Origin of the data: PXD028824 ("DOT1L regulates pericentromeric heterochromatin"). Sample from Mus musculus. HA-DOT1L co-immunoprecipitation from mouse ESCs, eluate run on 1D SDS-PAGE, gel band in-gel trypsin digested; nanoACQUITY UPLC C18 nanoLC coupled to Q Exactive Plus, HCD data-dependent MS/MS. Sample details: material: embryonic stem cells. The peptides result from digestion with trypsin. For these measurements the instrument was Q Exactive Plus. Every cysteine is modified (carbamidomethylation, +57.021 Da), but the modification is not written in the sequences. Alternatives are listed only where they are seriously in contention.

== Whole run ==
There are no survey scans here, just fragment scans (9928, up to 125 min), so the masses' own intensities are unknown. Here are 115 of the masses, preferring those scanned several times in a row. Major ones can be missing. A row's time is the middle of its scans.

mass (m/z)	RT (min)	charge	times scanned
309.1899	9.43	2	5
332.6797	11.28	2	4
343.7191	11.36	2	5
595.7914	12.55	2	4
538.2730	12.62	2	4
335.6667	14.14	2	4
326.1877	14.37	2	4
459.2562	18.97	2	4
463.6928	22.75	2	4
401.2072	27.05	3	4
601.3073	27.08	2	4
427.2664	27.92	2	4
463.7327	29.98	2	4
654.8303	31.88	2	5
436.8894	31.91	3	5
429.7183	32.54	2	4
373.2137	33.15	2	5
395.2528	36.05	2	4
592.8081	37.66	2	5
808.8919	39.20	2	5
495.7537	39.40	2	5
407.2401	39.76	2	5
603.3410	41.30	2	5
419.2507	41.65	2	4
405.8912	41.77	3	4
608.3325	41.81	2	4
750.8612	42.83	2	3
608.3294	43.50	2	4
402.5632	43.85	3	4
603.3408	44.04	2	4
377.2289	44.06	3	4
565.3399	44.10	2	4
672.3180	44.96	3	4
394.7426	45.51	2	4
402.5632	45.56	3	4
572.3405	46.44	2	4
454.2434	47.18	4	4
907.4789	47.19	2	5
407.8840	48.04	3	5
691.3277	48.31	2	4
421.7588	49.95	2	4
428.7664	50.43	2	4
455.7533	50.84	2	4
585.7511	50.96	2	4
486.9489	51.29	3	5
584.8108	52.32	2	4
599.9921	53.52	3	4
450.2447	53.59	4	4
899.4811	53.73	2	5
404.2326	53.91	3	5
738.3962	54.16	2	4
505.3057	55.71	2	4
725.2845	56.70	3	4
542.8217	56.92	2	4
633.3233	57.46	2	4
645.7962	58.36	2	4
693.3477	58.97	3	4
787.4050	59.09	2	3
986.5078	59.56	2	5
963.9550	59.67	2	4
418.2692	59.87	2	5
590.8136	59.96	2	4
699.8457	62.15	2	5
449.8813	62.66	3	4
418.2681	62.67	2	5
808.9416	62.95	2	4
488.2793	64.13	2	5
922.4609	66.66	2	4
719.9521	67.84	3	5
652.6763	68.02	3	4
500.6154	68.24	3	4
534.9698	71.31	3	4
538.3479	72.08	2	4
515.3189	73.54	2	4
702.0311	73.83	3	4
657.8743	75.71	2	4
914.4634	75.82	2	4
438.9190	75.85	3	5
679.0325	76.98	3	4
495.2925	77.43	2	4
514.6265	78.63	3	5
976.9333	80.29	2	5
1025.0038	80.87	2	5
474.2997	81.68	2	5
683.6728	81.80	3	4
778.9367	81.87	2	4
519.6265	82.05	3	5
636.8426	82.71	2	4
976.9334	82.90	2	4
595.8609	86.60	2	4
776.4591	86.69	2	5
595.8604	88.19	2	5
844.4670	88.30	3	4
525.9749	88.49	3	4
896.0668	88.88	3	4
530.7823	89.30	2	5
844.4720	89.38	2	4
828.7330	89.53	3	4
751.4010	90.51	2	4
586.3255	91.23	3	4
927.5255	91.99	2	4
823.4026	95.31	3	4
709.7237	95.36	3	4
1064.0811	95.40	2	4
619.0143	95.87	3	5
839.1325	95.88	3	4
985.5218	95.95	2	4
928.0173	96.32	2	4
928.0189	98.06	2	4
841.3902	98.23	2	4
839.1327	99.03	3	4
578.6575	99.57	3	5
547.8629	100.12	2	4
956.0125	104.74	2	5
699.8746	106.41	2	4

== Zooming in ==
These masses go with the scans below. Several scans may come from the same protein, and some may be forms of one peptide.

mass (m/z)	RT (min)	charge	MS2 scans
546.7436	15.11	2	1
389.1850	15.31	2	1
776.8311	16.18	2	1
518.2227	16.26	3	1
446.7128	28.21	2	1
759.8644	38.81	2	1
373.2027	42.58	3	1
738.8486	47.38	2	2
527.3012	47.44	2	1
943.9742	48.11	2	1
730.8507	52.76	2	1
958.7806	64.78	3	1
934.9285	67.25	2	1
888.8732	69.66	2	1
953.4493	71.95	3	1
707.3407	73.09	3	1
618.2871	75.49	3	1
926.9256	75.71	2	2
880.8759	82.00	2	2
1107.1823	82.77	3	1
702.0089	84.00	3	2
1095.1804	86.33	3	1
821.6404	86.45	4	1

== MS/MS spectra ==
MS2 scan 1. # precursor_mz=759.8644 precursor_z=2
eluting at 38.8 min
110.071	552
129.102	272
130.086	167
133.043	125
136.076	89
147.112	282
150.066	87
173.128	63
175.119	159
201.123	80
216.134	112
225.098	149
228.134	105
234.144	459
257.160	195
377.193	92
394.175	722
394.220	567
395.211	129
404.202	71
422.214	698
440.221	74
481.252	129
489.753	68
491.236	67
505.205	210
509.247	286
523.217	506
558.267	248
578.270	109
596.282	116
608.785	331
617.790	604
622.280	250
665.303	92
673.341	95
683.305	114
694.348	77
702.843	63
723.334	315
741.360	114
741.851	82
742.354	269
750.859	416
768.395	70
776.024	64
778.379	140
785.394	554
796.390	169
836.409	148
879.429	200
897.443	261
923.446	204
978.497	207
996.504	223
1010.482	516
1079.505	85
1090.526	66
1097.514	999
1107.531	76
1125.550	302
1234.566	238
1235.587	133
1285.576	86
Ranking: {"GGGLHSSSLTVECSK": 0.99}
Matched peaks:
| m/z | ion |
|---|---|
| 1097.51 | y10 |
| 394.18 | y3 |
| 422.21 | b5 |
| 617.79 | y11^2 |
| 394.22 | a5 |
| 110.07 | immonium H |
| 1010.48 | y9 |
| 523.22 | y4 |
| 234.14 | y2 |
| 750.86 | precursor-H2O^2 |
| 608.79 | y11-H2O^2 |
| 723.33 | y6 |
| 1125.55 | b12 |
| 509.25 | b6 |
| 147.11 | y1 |
| 129.10 | y1-H2O |
| 897.44 | b10 |
| 622.28 | y5 |
| 1234.57 | y11 |
| 996.50 | b11 |
| 505.21 | y4-H2O |
| 978.50 | b11-H2O |
| 923.45 | y8 |
| 879.43 | b10-H2O |
| 796.39 | b9 |
| 130.09 | y1-NH3 |
| 225.10 | internal HS |
| 836.41 | y7 |
| 778.38 | b9-H2O |
| 481.25 | a6 |
| 133.04 | immonium C(cam) |
| 596.28 | b7 |
| 683.31 | b8 |
| 216.13 | y2-H2O |
| 578.27 | b7-H2O |
| 228.13 | internal GGL |
| 665.30 | b8-H2O |
| 1285.58 | b13 |
| 1079.51 | y10-H2O |
| 201.12 | internal SL |
| 1107.53 | b12-H2O |
| 440.22 | b10-H2O^2 |
| 404.20 | b5-H2O |
| 768.40 | a9 |
| 489.75 | b11-H2O^2 |
| 491.24 | b6-H2O |
| 702.84 | y13^2 |
| 173.13 | internal SL-CO |

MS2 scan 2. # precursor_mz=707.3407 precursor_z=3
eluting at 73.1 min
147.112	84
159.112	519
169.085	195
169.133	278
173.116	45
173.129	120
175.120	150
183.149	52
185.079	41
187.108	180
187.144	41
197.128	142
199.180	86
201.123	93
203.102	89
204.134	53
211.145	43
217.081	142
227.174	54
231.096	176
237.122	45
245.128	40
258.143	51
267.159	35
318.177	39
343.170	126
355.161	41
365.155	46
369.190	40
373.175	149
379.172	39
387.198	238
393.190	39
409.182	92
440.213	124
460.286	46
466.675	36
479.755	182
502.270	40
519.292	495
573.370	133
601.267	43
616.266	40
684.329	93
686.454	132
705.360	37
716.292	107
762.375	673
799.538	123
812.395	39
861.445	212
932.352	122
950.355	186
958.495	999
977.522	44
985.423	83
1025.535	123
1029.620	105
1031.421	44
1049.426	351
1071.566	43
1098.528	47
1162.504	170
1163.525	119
Ranking: {"KDEPMDM(ox)SVIPVGGEPFQK": 0.98}
Matched peaks:
| m/z | ion |
|---|---|
| 958.50 | y9 |
| 762.38 | y7 |
| 159.11 | internal SV-CO |
| 519.29 | y4 |
| 1049.43 | b9 |
| 169.13 | internal PV-CO |
| 861.45 | y8 |
| 950.36 | b8 |
| 479.76 | y9^2 |
| 187.11 | internal SV |
| 1162.50 | b10 |
| 373.18 | b3 |
| 197.13 | internal PV |
| 440.21 | internal PVGGE |
| 932.35 | b8-H2O |
| 716.29 | b6 |
| 147.11 | y1 |
| 985.42 | b9-CH4SO |
| 183.15 | internal IP-CO |
| 258.14 | y2-NH3 |
| 1031.42 | b9-H2O |
| 601.27 | b5 |
| 1071.57 | y10 |
| 211.15 | internal IP |
| 355.16 | b3-H2O |
| 245.13 | internal PF |
| 502.27 | y4-NH3 |
| 705.36 | y6 |
| 466.68 | b8-H2O^2 |

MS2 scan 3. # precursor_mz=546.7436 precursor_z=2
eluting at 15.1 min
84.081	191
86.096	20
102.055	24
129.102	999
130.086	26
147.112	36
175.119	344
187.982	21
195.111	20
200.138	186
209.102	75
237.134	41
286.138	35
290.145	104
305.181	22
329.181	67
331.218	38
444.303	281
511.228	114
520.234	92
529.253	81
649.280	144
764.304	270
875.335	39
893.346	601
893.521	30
Ranking: {"AKEDETEDR": 0.99}
Matched peaks:
| m/z | ion |
|---|---|
| 893.35 | y7 |
| 175.12 | y1 |
| 764.30 | y6 |
| 84.08 | immonium K-NH3 |
| 200.14 | b2 |
| 649.28 | y5 |
| 511.23 | y8^2 |
| 290.15 | y2 |
| 520.23 | y4 |
| 329.18 | b3 |
| 875.34 | y7-H2O |
| 102.06 | immonium E |

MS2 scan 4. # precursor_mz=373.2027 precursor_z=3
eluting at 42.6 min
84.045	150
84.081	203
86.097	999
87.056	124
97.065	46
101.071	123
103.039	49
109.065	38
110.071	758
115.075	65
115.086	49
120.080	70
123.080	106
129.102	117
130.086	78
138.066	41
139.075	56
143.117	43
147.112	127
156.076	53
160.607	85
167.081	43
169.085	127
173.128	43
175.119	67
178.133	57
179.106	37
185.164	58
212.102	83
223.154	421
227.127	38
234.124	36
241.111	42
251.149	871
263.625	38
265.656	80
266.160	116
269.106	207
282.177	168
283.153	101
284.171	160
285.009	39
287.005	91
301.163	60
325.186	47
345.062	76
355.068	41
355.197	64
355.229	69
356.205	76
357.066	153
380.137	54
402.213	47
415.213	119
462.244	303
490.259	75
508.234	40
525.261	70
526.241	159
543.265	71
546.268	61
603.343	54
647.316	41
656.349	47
Ranking: {"HLPNLQMHK": 0.99}
Matched peaks:
| m/z | ion |
|---|---|
| 86.10 | immonium L/I |
| 251.15 | b2 |
| 110.07 | immonium H |
| 223.15 | a2 |
| 462.24 | b4 |
| 269.11 | internal MH |
| 84.08 | immonium K-NH3 |
| 284.17 | y2 |
| 526.24 | y4-NH3 |
| 84.05 | immonium Q-NH3 |
| 147.11 | y1 |
| 87.06 | immonium N |
| 101.07 | immonium Q |
| 415.21 | y3 |
| 129.10 | y1-H2O |
| 266.16 | y2-H2O |
| 212.10 | internal PN |
| 130.09 | y1-NH3 |
| 543.27 | y4 |
| 525.26 | y4-H2O |
| 325.19 | internal LPN |
| 656.35 | y5 |
| 241.11 | internal MH-CO |
| 263.63 | y4-NH3^2 |

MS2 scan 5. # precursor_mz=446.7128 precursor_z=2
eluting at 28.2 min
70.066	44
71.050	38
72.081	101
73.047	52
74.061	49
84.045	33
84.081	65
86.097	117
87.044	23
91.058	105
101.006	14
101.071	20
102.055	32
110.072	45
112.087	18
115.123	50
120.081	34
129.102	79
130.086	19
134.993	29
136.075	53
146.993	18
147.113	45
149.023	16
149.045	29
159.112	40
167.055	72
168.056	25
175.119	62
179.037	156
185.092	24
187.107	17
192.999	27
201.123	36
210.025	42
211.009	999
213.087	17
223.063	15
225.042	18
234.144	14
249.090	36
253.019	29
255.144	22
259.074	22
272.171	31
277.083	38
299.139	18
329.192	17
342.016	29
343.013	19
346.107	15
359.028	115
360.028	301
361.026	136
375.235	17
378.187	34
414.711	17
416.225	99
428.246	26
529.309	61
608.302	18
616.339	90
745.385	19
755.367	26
Ranking: {"M(ox)ESLGSPR": 0.99}
Matched peaks:
| m/z | ion |
|---|---|
| 86.10 | immonium L/I |
| 416.23 | y4 |
| 616.34 | y6 |
| 175.12 | y1 |
| 529.31 | y5 |
| 70.07 | immonium P |
| 277.08 | b2 |
| 249.09 | a2 |
| 84.05 | immonium E-H2O |
| 102.06 | immonium E |
| 272.17 | y2 |
| 259.07 | b2-H2O |
| 255.14 | y2-NH3 |
| 745.39 | y7 |
| 112.09 | immonium R-NH3 |
| 213.09 | b2-CH4SO |
| 414.71 | precursor-CH4SO^2 |
| 346.11 | b3-H2O |

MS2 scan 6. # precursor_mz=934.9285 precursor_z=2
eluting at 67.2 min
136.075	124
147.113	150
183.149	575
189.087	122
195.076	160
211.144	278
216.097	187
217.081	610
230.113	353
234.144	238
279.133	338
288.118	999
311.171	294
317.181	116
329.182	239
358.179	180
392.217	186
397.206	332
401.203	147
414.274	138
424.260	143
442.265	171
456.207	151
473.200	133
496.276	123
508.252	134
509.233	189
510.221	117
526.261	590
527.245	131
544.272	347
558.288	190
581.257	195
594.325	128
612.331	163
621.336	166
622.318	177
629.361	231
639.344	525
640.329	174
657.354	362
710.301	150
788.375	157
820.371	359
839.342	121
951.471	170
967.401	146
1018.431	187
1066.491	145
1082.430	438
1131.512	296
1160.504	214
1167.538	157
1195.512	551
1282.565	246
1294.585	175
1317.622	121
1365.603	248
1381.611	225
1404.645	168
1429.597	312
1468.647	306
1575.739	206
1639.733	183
Ranking: {"SEALSSVLDQEEAM(ox)DTK": 0.99}
Matched peaks:
| m/z | ion |
|---|---|
| 288.12 | b3 |
| 217.08 | b2 |
| 1195.51 | y10 |
| 1082.43 | y9 |
| 1468.65 | y13 |
| 1131.51 | y10-CH4SO |
| 1381.61 | y12 |
| 581.26 | y5 |
| 1018.43 | y9-CH4SO |
| 1294.59 | y11 |
| 1404.65 | y13-CH4SO |
| 710.30 | y6 |
| 147.11 | y1 |
| 401.20 | b4 |
| 967.40 | y8 |
| 189.09 | a2 |
| 839.34 | y7 |
| 1317.62 | y12-CH4SO |
| 510.22 | y4 |

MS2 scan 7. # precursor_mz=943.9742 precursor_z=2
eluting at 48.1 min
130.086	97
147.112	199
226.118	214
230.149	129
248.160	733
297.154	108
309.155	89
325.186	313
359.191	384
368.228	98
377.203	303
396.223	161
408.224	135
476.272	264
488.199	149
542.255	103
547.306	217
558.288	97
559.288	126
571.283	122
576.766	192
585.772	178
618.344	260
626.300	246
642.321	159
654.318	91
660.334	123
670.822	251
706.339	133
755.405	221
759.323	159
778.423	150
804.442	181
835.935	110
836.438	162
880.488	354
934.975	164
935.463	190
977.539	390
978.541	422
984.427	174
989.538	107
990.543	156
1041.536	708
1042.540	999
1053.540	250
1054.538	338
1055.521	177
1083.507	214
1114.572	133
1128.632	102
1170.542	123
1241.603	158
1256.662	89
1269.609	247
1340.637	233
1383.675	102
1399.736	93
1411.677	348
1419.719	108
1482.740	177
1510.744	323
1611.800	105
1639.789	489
Ranking: {"SEDRPSSPQVSVAAVETK": 0.99}
Matched peaks:
| m/z | ion |
|---|---|
| 248.16 | y2 |
| 1639.79 | b16 |
| 359.19 | y3-H2O |
| 1411.68 | b14 |
| 1510.74 | b15 |
| 325.19 | internal PQV |
| 377.20 | y3 |
| 476.27 | y4 |
| 618.34 | y6 |
| 670.82 | b13^2 |
| 1269.61 | b12 |
| 626.30 | b12-H2O^2 |
| 1340.64 | b13 |
| 547.31 | y5 |
| 226.12 | internal PQ |
| 1083.51 | b10 |
| 147.11 | y1 |
| 576.77 | b11-H2O^2 |
| 935.46 | precursor-NH3^2 |
| 804.44 | y8 |
| 585.77 | b11^2 |
| 984.43 | b9 |
| 934.98 | precursor-H2O^2 |
| 836.44 | y16^2 M+1 |
| 759.32 | b7 |
| 1241.60 | a12 |
| 778.42 | y15^2 |
| 706.34 | b14^2 |
| 230.15 | y2-H2O |
| 1170.54 | b11 |
| 835.94 | y16^2 |
| 1611.80 | a16 |
| 542.26 | b10^2 |
| 1128.63 | y11 |
| 1383.68 | a14 |
| 130.09 | y1-NH3 |
| 1399.74 | y14 |

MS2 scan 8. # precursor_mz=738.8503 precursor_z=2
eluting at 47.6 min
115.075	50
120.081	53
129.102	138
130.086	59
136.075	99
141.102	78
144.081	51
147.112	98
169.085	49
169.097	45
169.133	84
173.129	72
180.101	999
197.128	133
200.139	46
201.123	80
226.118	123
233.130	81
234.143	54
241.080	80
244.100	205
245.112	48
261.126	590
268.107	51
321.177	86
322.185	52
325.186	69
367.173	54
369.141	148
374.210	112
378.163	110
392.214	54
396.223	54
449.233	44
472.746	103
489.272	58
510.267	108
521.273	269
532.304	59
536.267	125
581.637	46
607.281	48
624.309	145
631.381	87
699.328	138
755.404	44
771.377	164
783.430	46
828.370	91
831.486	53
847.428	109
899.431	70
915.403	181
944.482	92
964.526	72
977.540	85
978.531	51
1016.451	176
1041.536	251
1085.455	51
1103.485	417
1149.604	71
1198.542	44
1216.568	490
Ranking: {"LM(ox)LSTSEYSQSSK": 0.99}
Matched peaks:
| m/z | ion |
|---|---|
| 261.13 | b2 |
| 1216.57 | y11 |
| 1103.49 | y10 |
| 915.40 | y8 |
| 1016.45 | y9 |
| 699.33 | y6 |
| 129.10 | y1-H2O |
| 197.13 | b2-CH4SO |
| 536.27 | y5 |
| 374.21 | b3 |
| 136.08 | immonium Y |
| 147.11 | y1 |
| 828.37 | y7 |
| 321.18 | y3 |
| 233.13 | a2 |
| 130.09 | y1-NH3 |
| 234.14 | y2 |
| 449.23 | y4 |

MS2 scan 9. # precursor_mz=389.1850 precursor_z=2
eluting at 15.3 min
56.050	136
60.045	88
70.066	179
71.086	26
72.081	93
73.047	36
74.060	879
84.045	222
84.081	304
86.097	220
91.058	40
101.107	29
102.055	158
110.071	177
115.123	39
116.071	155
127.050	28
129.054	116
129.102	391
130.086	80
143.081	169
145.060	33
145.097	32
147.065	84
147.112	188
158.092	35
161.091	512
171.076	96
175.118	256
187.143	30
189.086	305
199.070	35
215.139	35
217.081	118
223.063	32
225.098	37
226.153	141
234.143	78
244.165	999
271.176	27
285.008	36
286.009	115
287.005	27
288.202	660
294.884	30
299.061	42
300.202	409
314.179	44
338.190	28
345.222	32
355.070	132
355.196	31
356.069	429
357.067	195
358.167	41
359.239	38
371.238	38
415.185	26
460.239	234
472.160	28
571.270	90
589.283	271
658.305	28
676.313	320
Ranking: {"TSESEPK": 0.99}
Matched peaks:
| m/z | ion |
|---|---|
| 244.17 | y2 |
| 74.06 | a1 |
| 161.09 | a2 |
| 129.10 | y1-H2O |
| 676.31 | y6 |
| 189.09 | b2 |
| 84.08 | immonium K-NH3 |
| 589.28 | y5 |
| 460.24 | y4 |
| 84.05 | immonium E-H2O |
| 147.11 | y1 |
| 70.07 | immonium P |
| 102.06 | immonium E |
| 226.15 | y2-H2O |
| 217.08 | internal SE |
| 171.08 | b2-H2O |
| 571.27 | y5-H2O |
| 60.05 | immonium S |
| 130.09 | y1-NH3 |
| 199.07 | internal SE-H2O |
| 355.20 | y3-H2O |
| 101.11 | immonium K |
| 658.31 | y6-H2O |

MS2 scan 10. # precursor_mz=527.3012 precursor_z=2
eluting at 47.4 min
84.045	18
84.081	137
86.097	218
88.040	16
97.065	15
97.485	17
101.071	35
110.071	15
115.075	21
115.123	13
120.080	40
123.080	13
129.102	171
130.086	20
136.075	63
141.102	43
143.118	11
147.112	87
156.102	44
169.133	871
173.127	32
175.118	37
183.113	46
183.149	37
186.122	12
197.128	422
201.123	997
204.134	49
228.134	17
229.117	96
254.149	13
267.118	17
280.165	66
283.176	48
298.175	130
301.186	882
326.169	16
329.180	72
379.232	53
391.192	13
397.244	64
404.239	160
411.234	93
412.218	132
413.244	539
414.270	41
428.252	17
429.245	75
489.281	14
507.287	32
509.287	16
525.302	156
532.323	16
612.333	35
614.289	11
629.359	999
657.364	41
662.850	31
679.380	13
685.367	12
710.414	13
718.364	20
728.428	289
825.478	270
Ranking: {"DIPVTVQPGK": 0.99}
Matched peaks:
| m/z | ion |
|---|---|
| 629.36 | y6 |
| 201.12 | a2 |
| 301.19 | y3 |
| 169.13 | internal PV-CO |
| 413.24 | y8^2 |
| 197.13 | internal PV |
| 728.43 | y7 |
| 825.48 | y8 |
| 86.10 | immonium L/I |
| 129.10 | y1-H2O |
| 404.24 | y8-H2O^2 |
| 525.30 | internal PVTVQ |
| 84.08 | immonium K-NH3 |
| 412.22 | y4-NH3 |
| 298.18 | a3 |
| 229.12 | b2 |
| 411.23 | y4-H2O |
| 147.11 | y1 |
| 429.25 | y4 |
| 329.18 | internal TVQ |
| 397.24 | internal PVTV |
| 204.13 | y2 |
| 283.18 | y3-H2O |
| 612.33 | y6-NH3 |
| 101.07 | immonium Q |
| 130.09 | y1-NH3 |
| 84.05 | immonium Q-NH3 |
| 228.13 | internal VQ |
| 428.25 | internal VTVQ |
| 326.17 | b3 |
| 88.04 | a1 |
| 710.41 | y7-H2O |
| 186.12 | y2-H2O |

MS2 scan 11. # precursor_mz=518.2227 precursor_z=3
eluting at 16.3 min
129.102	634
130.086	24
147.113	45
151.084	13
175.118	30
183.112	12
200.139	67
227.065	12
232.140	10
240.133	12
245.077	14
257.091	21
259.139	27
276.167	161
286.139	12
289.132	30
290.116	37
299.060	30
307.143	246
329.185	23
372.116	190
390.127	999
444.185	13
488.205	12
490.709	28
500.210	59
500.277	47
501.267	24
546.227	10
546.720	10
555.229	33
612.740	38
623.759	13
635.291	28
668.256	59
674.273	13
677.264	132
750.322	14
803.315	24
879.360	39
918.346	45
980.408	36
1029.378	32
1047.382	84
Against scan 3, the neutral mass is about 460.17 Da heavier. Recurring here: scan 3's b2 and b3. Moved by the same mass: that scan's y1 to 635.29 (y5 here), y2 to 750.32 (y6 here), y4 to 980.41 (y8 here).
Ranking: {"AKEDETEDRGDCK": 0.99}
Matched peaks:
| m/z | ion |
|---|---|
| 129.10 | y1-H2O |
| 307.14 | y2 |
| 677.26 | y11^2 |
| 200.14 | b2 |
| 668.26 | y11-H2O^2 |
| 147.11 | y1 |
| 879.36 | y7 |
| 612.74 | y10^2 |
| 290.12 | y2-NH3 |
| 980.41 | y8 |
| 555.23 | y9^2 |
| 289.13 | y2-H2O |
| 635.29 | y5 |
| 490.71 | y8^2 |
| 130.09 | y1-NH3 |
| 329.19 | b3 |
| 750.32 | y6 |
| 623.76 | b11^2 |
| 444.19 | internal DRGD |
| 183.11 | b2-NH3 |
| 546.72 | y9-NH3^2 |
| 546.23 | y9-H2O^2 |

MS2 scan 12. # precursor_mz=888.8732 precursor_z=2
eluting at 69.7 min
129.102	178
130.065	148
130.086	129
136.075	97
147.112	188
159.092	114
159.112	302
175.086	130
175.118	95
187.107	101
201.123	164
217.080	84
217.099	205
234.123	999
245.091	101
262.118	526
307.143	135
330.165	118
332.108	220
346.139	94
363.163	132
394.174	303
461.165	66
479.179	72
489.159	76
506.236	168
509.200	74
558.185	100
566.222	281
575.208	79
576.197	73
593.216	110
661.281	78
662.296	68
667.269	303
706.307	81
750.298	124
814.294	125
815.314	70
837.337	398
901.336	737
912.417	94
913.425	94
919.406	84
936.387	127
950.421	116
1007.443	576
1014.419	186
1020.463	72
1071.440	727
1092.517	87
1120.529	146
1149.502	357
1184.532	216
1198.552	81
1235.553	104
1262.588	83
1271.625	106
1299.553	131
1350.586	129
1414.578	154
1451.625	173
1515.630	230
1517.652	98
Ranking: {"NFTDDLGLSM(ox)TGDSCK": 0.99}
Matched peaks:
| m/z | ion |
|---|---|
| 234.12 | a2 |
| 901.34 | y8 |
| 1071.44 | y10 |
| 1007.44 | y10-CH4SO |
| 262.12 | b2 |
| 837.34 | y8-CH4SO |
| 667.27 | y6 |
| 394.17 | y3 |
| 566.22 | y5 |
| 1515.63 | y14 |
| 332.11 | internal TDD |
| 1184.53 | y11 |
| 147.11 | y1 |
| 1014.42 | y9 |
| 129.10 | y1-H2O |
| 1451.63 | y14-CH4SO |
| 201.12 | internal LS |
| 1414.58 | y13 |
| 1120.53 | y11-CH4SO |
| 307.14 | y2 |
| 363.16 | b3 |
| 1299.55 | y12 |
| 130.09 | y1-NH3 |
| 1350.59 | y13-CH4SO |
| 950.42 | y9-CH4SO |
| 593.22 | b5 |
| 1235.55 | y12-CH4SO |
| 245.09 | b2-NH3 |
| 346.14 | b3-NH3 |
| 217.08 | internal TD |
| 706.31 | b6 |
| 575.21 | b5-H2O |
| 509.20 | y4 |
| 576.20 | b5-NH3 |
| 479.18 | internal FTDD |
| 461.17 | b4-NH3 |

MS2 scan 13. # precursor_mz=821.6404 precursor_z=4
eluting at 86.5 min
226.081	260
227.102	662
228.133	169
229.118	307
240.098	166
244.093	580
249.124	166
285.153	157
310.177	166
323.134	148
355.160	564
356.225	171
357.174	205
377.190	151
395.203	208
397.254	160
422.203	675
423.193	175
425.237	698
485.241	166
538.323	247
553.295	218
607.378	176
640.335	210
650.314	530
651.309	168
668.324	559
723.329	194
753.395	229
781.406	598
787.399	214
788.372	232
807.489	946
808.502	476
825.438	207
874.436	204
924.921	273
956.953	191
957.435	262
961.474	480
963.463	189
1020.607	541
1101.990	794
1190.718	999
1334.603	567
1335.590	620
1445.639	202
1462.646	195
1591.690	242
Ranking: {"ENPVLDIVSNPEQSAVEQGDSNSSFNEHLK": 0.90}
Matched peaks:
| m/z | ion |
|---|---|
| 1101.99 | y20^2 |
| 425.24 | internal PVLD |
| 422.20 | b4-H2O |
| 227.10 | internal PE |
| 781.41 | b7 |
| 244.09 | b2 |
| 1334.60 | y12 |
| 355.16 | internal PEQ |
| 668.32 | b6 |
| 650.31 | b6-H2O |
| 961.47 | y8 |
| 229.12 | internal LD |
| 924.92 | y17^2 |
| 226.08 | b2-H2O |
| 538.32 | internal PVLDI |
| 1591.69 | y14 |
| 553.30 | b5 |
| 787.40 | y6 |
| 640.34 | y5 |
| 357.17 | internal VEQ |
| 874.44 | y7 |
| 1445.64 | y13-NH3 |
| 1462.65 | y13 |
| 723.33 | y13-NH3^2 |
| 423.19 | b4-NH3 |
| 397.25 | y3 |
| 323.13 | b3-H2O |

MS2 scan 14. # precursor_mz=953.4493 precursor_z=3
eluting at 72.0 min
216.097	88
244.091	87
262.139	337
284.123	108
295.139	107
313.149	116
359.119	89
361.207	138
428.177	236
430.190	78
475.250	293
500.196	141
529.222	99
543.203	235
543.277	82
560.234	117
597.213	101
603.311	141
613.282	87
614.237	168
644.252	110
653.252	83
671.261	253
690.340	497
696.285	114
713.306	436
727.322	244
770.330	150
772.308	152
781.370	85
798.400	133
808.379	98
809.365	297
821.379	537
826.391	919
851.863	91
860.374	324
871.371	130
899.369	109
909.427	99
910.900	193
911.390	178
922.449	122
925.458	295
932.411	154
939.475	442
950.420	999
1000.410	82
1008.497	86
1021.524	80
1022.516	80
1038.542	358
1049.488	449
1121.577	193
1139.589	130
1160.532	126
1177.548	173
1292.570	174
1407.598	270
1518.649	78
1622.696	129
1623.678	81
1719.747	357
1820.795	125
Ranking: {"LPADSENVLVTPSQDDQVEMSQNVDK": 0.99}
Matched peaks:
| m/z | ion |
|---|---|
| 950.42 | y8 |
| 826.39 | b8 |
| 821.38 | y7 |
| 690.34 | y6 |
| 1049.49 | y9 |
| 939.48 | b9 |
| 1038.54 | b10 |
| 1719.75 | y15 |
| 262.14 | y2 |
| 860.37 | y15^2 |
| 809.37 | b8-NH3 |
| 475.25 | y4 |
| 1407.60 | y12 |
| 671.26 | internal PSQDDQ |
| 727.32 | b7 |
| 428.18 | internal PSQD |
| 543.20 | internal PSQDD |
| 1121.58 | b11-H2O |
| 910.90 | y16^2 |
| 1292.57 | y11 |
| 1177.55 | y10 |
| 614.24 | internal PADSEN |
| 932.41 | y8-H2O |
| 500.20 | internal PADSE |
| 603.31 | y5 |
| 361.21 | y3 |
| 798.40 | a8 |
| 1139.59 | b11 |
| 1622.70 | y14 |
| 1820.80 | y16 |
| 922.45 | b9-NH3 |
| 313.15 | internal PSQ |
| 284.12 | internal PAD |
| 295.14 | internal PSQ-H2O |
| 808.38 | b8-H2O |
| 851.86 | y15-NH3^2 |
| 359.12 | internal QDD |
| 216.10 | internal SQ |
| 244.09 | internal EN |
| 613.28 | b6 |
| 1021.52 | b10-NH3 |
| 430.19 | internal SENV |

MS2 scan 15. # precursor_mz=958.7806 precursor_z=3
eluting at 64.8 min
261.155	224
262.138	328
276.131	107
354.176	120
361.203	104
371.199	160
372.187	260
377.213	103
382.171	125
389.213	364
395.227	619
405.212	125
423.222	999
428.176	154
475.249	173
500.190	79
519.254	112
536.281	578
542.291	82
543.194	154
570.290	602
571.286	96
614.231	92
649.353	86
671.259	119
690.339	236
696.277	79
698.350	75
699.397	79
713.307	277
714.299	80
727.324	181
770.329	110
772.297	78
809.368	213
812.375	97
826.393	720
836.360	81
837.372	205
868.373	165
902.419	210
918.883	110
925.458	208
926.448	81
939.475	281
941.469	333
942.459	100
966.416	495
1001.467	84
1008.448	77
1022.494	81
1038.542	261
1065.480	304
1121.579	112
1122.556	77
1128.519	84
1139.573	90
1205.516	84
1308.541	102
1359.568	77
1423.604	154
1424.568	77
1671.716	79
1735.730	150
Compared with scan 14, the neutral mass is about 15.99 Da heavier. Shared peaks include scan 14's b7, b8, b9, b10, y2, y3, y4 and y6. Moved by the same mass: scan 14's y7 to 837.37, y8 to 966.42, y9 to 1065.48, y12 to 1423.60, y15 to 1735.73.
Ranking: {"LPADSENVLVTPSQDDQVEM(ox)SQNVDK": 0.99}
Matched peaks:
| m/z | ion |
|---|---|
| 826.39 | b8 |
| 966.42 | y8 |
| 262.14 | y2 |
| 1065.48 | y9 |
| 939.48 | b9 |
| 1038.54 | b10 |
| 690.34 | y6 |
| 809.37 | b8-NH3 |
| 902.42 | y8-CH4SO |
| 837.37 | y7 |
| 727.32 | b7 |
| 475.25 | y4 |
| 868.37 | y15^2 |
| 428.18 | internal PSQD |
| 1423.60 | y12 |
| 1735.73 | y15 |
| 671.26 | internal PSQDDQ |
| 1121.58 | b11-H2O |
| 361.20 | y3 |
| 1122.56 | b11-NH3 |

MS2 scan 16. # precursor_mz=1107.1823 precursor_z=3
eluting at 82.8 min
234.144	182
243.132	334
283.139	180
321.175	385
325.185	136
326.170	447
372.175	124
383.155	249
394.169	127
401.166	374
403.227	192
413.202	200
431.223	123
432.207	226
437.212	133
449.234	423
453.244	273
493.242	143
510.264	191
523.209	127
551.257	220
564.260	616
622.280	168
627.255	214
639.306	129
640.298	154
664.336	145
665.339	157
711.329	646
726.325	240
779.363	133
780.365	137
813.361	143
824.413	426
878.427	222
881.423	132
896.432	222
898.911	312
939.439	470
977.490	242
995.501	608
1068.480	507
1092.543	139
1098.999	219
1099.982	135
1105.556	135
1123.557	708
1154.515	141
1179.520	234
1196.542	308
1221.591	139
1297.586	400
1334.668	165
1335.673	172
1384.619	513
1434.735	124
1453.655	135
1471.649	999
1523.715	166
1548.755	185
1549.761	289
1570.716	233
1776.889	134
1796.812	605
Ranking: {"ELLEEGPQVQPSSEPEVSSTQEDLFDQSSK": 0.99}
Matched peaks:
| m/z | ion |
|---|---|
| 1471.65 | y13 |
| 1123.56 | b10 |
| 711.33 | y6 |
| 564.26 | y5 |
| 995.50 | b9 |
| 1796.81 | y16 |
| 1384.62 | y12 |
| 1068.48 | y9 |
| 939.44 | y8 |
| 326.17 | internal PEV |
| 824.41 | y7 |
| 449.23 | y4 |
| 1297.59 | y11 |
| 321.18 | y3 |
| 401.17 | internal PSSE |
| 243.13 | b2 |
| 898.91 | y16^2 |
| 1196.54 | y10 |
| 453.24 | internal PQVQ |
| 977.49 | b9-H2O |
| 1179.52 | y10-NH3 |
| 1570.72 | y14 |
| 432.21 | y4-NH3 |
| 896.43 | b8 |
| 878.43 | b8-H2O |
| 627.26 | internal PSSEPE |
| 413.20 | internal PEVS |
| 234.14 | y2 |
| 283.14 | internal GPQ |
| 1523.72 | b14 |
| 1154.52 | y21-NH3^2 |
| 325.19 | internal PQV |
| 1105.56 | b10-H2O |
| 372.18 | internal LEE |
| 431.22 | y4-H2O |

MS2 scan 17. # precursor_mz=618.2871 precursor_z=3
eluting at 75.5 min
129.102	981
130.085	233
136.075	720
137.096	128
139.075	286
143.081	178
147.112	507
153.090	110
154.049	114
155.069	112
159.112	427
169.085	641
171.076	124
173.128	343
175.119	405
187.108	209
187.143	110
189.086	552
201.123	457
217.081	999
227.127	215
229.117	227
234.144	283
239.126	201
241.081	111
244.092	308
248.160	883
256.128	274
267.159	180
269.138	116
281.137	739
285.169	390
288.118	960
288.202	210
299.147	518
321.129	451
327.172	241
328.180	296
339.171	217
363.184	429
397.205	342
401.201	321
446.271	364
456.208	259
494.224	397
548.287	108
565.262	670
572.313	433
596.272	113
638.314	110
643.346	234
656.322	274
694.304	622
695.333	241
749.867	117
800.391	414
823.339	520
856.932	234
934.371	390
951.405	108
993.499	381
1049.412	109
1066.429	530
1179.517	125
Compared with scan 6, this peptide measures about 16.00 Da lighter. Shared peaks include scan 6's b2, b3, b4 and y1. Moved by the same mass: that scan's y4 to 494.22, y5 to 565.26, y6 to 694.30, y7 to 823.34, y8 to 951.41.
Ranking: {"SEALSSVLDQEEAMDTK": 0.99}
Matched peaks:
| m/z | ion |
|---|---|
| 217.08 | b2 |
| 129.10 | y1-H2O |
| 288.12 | b3 |
| 248.16 | y2 |
| 565.26 | y5 |
| 694.30 | y6 |
| 189.09 | a2 |
| 1066.43 | y9 |
| 823.34 | y7 |
| 147.11 | y1 |
| 363.18 | y3 |
| 494.22 | y4 |
| 934.37 | y8-NH3 |
| 401.20 | b4 |
| 656.32 | b7-H2O |
| 130.09 | y1-NH3 |
| 1179.52 | y10 |
| 1049.41 | y9-NH3 |
| 951.41 | y8 |

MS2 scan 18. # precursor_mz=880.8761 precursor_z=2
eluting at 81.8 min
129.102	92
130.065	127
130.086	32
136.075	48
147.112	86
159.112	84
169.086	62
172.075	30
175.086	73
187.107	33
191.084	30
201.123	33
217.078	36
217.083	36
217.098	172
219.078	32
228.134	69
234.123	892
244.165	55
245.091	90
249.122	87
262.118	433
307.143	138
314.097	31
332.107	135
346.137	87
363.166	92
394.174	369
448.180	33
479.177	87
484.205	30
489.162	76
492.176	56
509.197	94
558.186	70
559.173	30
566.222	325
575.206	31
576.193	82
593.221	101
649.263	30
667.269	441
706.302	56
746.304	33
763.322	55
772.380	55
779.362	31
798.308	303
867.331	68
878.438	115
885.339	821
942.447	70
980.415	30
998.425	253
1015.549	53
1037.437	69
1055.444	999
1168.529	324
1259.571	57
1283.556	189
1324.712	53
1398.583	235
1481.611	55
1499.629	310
Compared with scan 12, the neutral mass is about 15.99 Da lighter. Recurring here: that scan's b5, b6, y1, y2, y3, y4, y5 and y6. Moved by the same mass: scan 12's y8 to 885.34, y9 to 998.43, y10 to 1055.44, y11 to 1168.53, y12 to 1283.56.
Ranking: {"NFTDDLGLSMTGDSCK": 0.99}
Matched peaks:
| m/z | ion |
|---|---|
| 1055.44 | y10 |
| 234.12 | a2 |
| 885.34 | y8 |
| 667.27 | y6 |
| 262.12 | b2 |
| 394.17 | y3 |
| 566.22 | y5 |
| 1168.53 | y11 |
| 1499.63 | y14 |
| 798.31 | y7 |
| 998.43 | y9 |
| 1398.58 | y13 |
| 1283.56 | y12 |
| 307.14 | y2 |
| 332.11 | internal TDD |
| 593.22 | b5 |
| 509.20 | y4 |
| 129.10 | y1-H2O |
| 363.17 | b3 |
| 245.09 | b2-NH3 |
| 346.14 | b3-NH3 |
| 479.18 | internal FTDD |
| 249.12 | internal FT |
| 147.11 | y1 |
| 576.19 | b5-NH3 |
| 1037.44 | y10-H2O |
| 867.33 | y8-H2O |
| 706.30 | b6 |
| 492.18 | y4-NH3 |
| 763.32 | b7 |
| 1481.61 | y14-H2O |
| 217.08 | internal TD |
| 746.30 | b7-NH3 |
| 201.12 | internal LS |
| 130.09 | y1-NH3 |
| 219.08 | internal SM |
| 575.21 | b5-H2O |
| 314.10 | internal TDD-H2O |
| 980.42 | y9-H2O |
| 649.26 | y6-H2O |
| 191.08 | internal SM-CO |

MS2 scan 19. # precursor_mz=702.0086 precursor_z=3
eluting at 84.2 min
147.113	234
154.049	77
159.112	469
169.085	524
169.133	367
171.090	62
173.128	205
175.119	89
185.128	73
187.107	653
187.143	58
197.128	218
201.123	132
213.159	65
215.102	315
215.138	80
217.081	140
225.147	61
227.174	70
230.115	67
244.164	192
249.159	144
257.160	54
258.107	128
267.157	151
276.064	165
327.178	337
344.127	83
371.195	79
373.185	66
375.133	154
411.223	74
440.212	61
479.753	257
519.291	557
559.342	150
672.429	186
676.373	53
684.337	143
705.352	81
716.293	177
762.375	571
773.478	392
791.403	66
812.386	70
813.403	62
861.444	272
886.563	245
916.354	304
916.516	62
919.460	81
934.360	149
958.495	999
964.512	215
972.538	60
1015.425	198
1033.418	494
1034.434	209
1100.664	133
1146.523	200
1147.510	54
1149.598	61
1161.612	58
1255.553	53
Compared with scan 2, the neutral mass is about 16.00 Da lighter. Recurring here: scan 2's b6, y1, y4, y6, y7, y8, y9 and y9^2. Shifted by that mass: that scan's b8 to 934.36, b9 to 1033.42, b10 to 1146.52.
Ranking: {"KDEPMDMSVIPVGGEPFQK": 0.99}
Matched peaks:
| m/z | ion |
|---|---|
| 958.50 | y9 |
| 762.38 | y7 |
| 519.29 | y4 |
| 1033.42 | b9 |
| 916.35 | b8-H2O |
| 861.44 | y8 |
| 479.75 | y9^2 |
| 147.11 | y1 |
| 1146.52 | b10 |
| 1015.43 | b9-H2O |
| 716.29 | b6 |
| 934.36 | b8 |
| 344.13 | internal PMD |
| 705.35 | y6 |
| 373.19 | internal PFQ |
| 440.21 | internal PVGGE |
| 257.16 | y2-H2O |

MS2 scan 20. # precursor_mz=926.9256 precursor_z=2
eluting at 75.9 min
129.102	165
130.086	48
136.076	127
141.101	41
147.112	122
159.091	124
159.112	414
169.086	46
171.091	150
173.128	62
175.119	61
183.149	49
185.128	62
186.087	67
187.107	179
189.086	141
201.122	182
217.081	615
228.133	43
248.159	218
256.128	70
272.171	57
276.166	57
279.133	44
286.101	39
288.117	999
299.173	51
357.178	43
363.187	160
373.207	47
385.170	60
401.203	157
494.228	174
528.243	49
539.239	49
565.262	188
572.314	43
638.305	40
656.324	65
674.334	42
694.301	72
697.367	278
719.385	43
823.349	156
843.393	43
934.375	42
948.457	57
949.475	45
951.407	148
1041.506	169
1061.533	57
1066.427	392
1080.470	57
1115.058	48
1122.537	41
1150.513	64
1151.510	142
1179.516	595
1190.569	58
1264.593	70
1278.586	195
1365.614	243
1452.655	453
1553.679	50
The same neutral mass as scan 17, in a different charge state and at about the same time. Shared peaks include scan 17's y3, y4, y5, y6, y7, y8, y9 and y10.
Ranking: {"SEALSSVLDQEEAMDTK": 0.99}
Matched peaks:
| m/z | ion |
|---|---|
| 288.12 | b3 |
| 217.08 | b2 |
| 1179.52 | y10 |
| 1452.66 | y13 |
| 159.11 | internal SV-CO |
| 1066.43 | y9 |
| 1365.61 | y12 |
| 248.16 | y2 |
| 1278.59 | y11 |
| 565.26 | y5 |
| 201.12 | internal LS |
| 187.11 | internal SV |
| 494.23 | y4 |
| 129.10 | y1-H2O |
| 363.19 | y3 |
| 401.20 | b4 |
| 823.35 | y7 |
| 951.41 | y8 |
| 189.09 | a2 |
| 147.11 | y1 |
| 694.30 | y6 |
| 656.32 | b7-H2O |
| 173.13 | internal LS-CO |
| 185.13 | internal AL |
| 130.09 | y1-NH3 |
| 373.21 | a4 |
| 357.18 | internal LDQ |
| 934.38 | y8-NH3 |
| 674.33 | b7 |

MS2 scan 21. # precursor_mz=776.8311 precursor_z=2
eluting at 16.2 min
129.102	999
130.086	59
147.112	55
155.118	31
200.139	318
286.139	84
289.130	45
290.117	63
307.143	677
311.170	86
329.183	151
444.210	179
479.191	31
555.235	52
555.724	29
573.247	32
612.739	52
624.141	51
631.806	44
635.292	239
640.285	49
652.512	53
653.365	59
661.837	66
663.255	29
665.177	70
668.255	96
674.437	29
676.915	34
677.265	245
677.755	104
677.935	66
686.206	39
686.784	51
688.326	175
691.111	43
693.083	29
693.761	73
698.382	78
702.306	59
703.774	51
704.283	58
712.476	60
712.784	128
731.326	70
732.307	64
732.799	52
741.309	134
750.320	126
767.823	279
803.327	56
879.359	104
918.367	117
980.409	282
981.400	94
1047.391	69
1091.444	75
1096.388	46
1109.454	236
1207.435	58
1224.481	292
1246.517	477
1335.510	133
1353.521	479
Same neutral mass as scan 11, at another charge and at about the same time. Recurring here: scan 11's y2, y5, y6, y7, y8, y9^2, y10^2 and y11^2.
Ranking: {"AKEDETEDRGDCK": 0.99}
Matched peaks:
| m/z | ion |
|---|---|
| 129.10 | y1-H2O |
| 307.14 | y2 |
| 1353.52 | y11 |
| 1246.52 | b11 |
| 200.14 | b2 |
| 1224.48 | y10 |
| 980.41 | y8 |
| 767.82 | precursor-H2O^2 |
| 677.27 | y11^2 |
| 635.29 | y5 |
| 1109.45 | y9 |
| 444.21 | b4 |
| 329.18 | b3 |
| 741.31 | y12^2 |
| 1335.51 | y11-H2O |
| 750.32 | y6 |
| 918.37 | b8 |
| 879.36 | y7 |
| 668.26 | y11-H2O^2 |
| 311.17 | b3-H2O |
| 1091.44 | y9-H2O |
| 732.31 | y6-H2O |
| 290.12 | y2-NH3 |
| 130.09 | y1-NH3 |
| 147.11 | y1 |
| 732.80 | y12-NH3^2 |
| 555.24 | y9^2 |
| 612.74 | y10^2 |
| 703.77 | b12^2 |
| 289.13 | y2-H2O |
| 573.25 | b5 |
| 479.19 | y4 |

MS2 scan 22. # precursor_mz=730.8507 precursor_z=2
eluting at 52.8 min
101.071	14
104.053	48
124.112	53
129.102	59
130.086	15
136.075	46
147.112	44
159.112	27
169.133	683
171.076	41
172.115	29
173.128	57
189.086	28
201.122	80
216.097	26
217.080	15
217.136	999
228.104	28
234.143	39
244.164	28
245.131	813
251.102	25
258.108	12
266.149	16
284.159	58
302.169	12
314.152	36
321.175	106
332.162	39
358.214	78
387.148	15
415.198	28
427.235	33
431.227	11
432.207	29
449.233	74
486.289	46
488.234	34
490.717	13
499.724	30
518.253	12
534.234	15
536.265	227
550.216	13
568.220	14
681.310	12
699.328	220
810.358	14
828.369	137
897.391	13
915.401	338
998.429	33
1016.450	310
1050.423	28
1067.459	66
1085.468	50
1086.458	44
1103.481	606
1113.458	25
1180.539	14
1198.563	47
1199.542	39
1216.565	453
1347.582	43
Against scan 8, the neutral mass is about 16.00 Da lighter. The peaks in common include scan 8's y4, y5, y6, y7, y8, y9, y10 and y11. Moved by the same mass: that scan's b2 to 245.13, b3 to 358.21.
Ranking: {"LMLSTSEYSQSSK": 0.99}
Matched peaks:
| m/z | ion |
|---|---|
| 217.14 | a2 |
| 245.13 | b2 |
| 1103.48 | y10 |
| 1216.57 | y11 |
| 915.40 | y8 |
| 1016.45 | y9 |
| 536.27 | y5 |
| 699.33 | y6 |
| 828.37 | y7 |
| 321.18 | y3 |
| 201.12 | internal LS |
| 358.21 | b3 |
| 449.23 | y4 |
| 129.10 | y1-H2O |
| 284.16 | internal LST-H2O |
| 173.13 | internal LS-CO |
| 1085.47 | y10-H2O |
| 104.05 | immonium M |
| 1198.56 | y11-H2O |
| 136.08 | immonium Y |
| 147.11 | y1 |
| 1086.46 | y10-NH3 |
| 171.08 | internal ST-H2O |
| 234.14 | y2 |
| 332.16 | internal MLS |
| 1199.54 | y11-NH3 |
| 314.15 | internal MLS-H2O |
| 427.24 | b4-H2O |
| 998.43 | y9-H2O |
| 499.72 | y9-H2O^2 |
| 432.21 | y4-NH3 |
| 189.09 | internal ST |
| 216.10 | internal SQ |
| 251.10 | internal YS |
| 217.08 | internal SE |
| 130.09 | y1-NH3 |
| 810.36 | y7-H2O |
| 101.07 | immonium Q |
| 897.39 | y8-H2O |
| 518.25 | y5-H2O |
| 302.17 | internal LST |
| 431.23 | y4-H2O |

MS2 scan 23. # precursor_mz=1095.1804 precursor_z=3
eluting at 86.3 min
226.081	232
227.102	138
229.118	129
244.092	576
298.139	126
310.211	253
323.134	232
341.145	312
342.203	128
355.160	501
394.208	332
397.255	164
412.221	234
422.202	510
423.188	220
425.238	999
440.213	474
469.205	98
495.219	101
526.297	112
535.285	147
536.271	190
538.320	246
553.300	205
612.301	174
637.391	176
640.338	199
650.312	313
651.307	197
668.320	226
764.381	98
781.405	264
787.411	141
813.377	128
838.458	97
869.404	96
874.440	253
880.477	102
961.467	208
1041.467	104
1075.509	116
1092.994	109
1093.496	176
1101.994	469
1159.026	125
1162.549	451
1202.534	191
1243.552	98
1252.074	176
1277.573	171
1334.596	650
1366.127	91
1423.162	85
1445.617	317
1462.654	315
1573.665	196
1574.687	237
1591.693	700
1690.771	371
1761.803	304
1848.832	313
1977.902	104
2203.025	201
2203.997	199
Same neutral mass as scan 13, in a different charge state and at about the same time. Shared peaks include scan 13's y5, y6, y7, y8, y12, y13, y14 and y20^2.
Ranking: {"ENPVLDIVSNPEQSAVEQGDSNSSFNEHLK": 0.99}
Matched peaks:
| m/z | ion |
|---|---|
| 425.24 | internal PVLD |
| 1591.69 | y14 |
| 1334.60 | y12 |
| 244.09 | b2 |
| 422.20 | b4-H2O |
| 355.16 | internal PEQ |
| 440.21 | b4 |
| 1101.99 | y20^2 |
| 1162.55 | y10 |
| 1690.77 | y15 |
| 394.21 | y6^2 |
| 1445.62 | y13-NH3 |
| 1462.65 | y13 |
| 1848.83 | y17 |
| 650.31 | b6-H2O |
| 341.15 | b3 |
| 1761.80 | y16 |
| 781.41 | b7 |
| 874.44 | y7 |
| 310.21 | internal PVL |
| 538.32 | internal PVLDI |
| 412.22 | a4 |
| 323.13 | b3-H2O |
| 226.08 | b2-H2O |
| 668.32 | b6 |
| 423.19 | b4-NH3 |
| 961.47 | y8 |
| 553.30 | b5 |
| 640.34 | y5 |
| 1202.53 | y22^2 |
| 536.27 | b5-NH3 |
| 1252.07 | y23^2 |
| 1093.50 | y20-NH3^2 |
| 637.39 | internal PVLDIV |
| 612.30 | internal PEQSAV |
| 1277.57 | y11 |
| 397.26 | y3 |
| 535.29 | b5-H2O |
| 787.41 | y6 |
| 227.10 | internal PE |
| 229.12 | internal LD |
| 342.20 | internal LDI |
| 1159.03 | y21^2 |
| 1075.51 | y9 |
| 526.30 | y4 |
| 1092.99 | y20-H2O^2 |
| 880.48 | b8 |
| 1243.55 | y23-NH3^2 |
| 469.21 | internal NPEQ |
| 764.38 | b7-NH3 |
| 1366.13 | y25^2 |

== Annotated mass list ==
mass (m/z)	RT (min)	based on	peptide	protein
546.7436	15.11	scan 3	AKEDETEDR	Tp53bp1
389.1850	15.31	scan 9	TSESEPK	Tp53bp1
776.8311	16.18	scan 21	AKEDETEDRGDCK	Tp53bp1
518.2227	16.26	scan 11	AKEDETEDRGDCK	Tp53bp1
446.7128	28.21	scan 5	M(ox)ESLGSPR	Tp53bp1
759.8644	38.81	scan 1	GGGLHSSSLTVECSK	Tp53bp1
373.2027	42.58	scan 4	HLPNLQMHK	Tp53bp1
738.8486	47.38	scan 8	LM(ox)LSTSEYSQSSK	Tp53bp1
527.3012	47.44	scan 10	DIPVTVQPGK	Tp53bp1
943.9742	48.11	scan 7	SEDRPSSPQVSVAAVETK	Tp53bp1
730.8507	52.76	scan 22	LMLSTSEYSQSSK	Tp53bp1
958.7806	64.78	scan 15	LPADSENVLVTPSQDDQVEM(ox)SQNVDK	Tp53bp1
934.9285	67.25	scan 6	SEALSSVLDQEEAM(ox)DTK	Tp53bp1
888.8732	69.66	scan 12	NFTDDLGLSM(ox)TGDSCK	Tp53bp1
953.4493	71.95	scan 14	LPADSENVLVTPSQDDQVEMSQNVDK	Tp53bp1
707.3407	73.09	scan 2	KDEPMDM(ox)SVIPVGGEPFQK	Tp53bp1
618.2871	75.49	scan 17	SEALSSVLDQEEAMDTK	Tp53bp1
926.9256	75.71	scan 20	SEALSSVLDQEEAMDTK	Tp53bp1
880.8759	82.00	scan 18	NFTDDLGLSMTGDSCK	Tp53bp1
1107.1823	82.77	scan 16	ELLEEGPQVQPSSEPEVSSTQEDLFDQSSK	Tp53bp1
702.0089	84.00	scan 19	KDEPMDMSVIPVGGEPFQK	Tp53bp1
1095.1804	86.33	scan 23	ENPVLDIVSNPEQSAVEQGDSNSSFNEHLK	Tp53bp1
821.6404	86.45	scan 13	ENPVLDIVSNPEQSAVEQGDSNSSFNEHLK	Tp53bp1

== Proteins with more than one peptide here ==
- Scans 1, 2, 3, 4, 5, 6, 7, 8, 9, 10, 11, 12, 13, 14, 15, 16, 17, 18, 19, 20, 21, 22 and 23: 15 peptides of TP53-binding protein 1 (Tp53bp1, P70399). These scans cover residues 51-89, 238-247, 262-279, 286-315, 390-408, 477-535, 559-597 and 627-643 of its 1969 residues.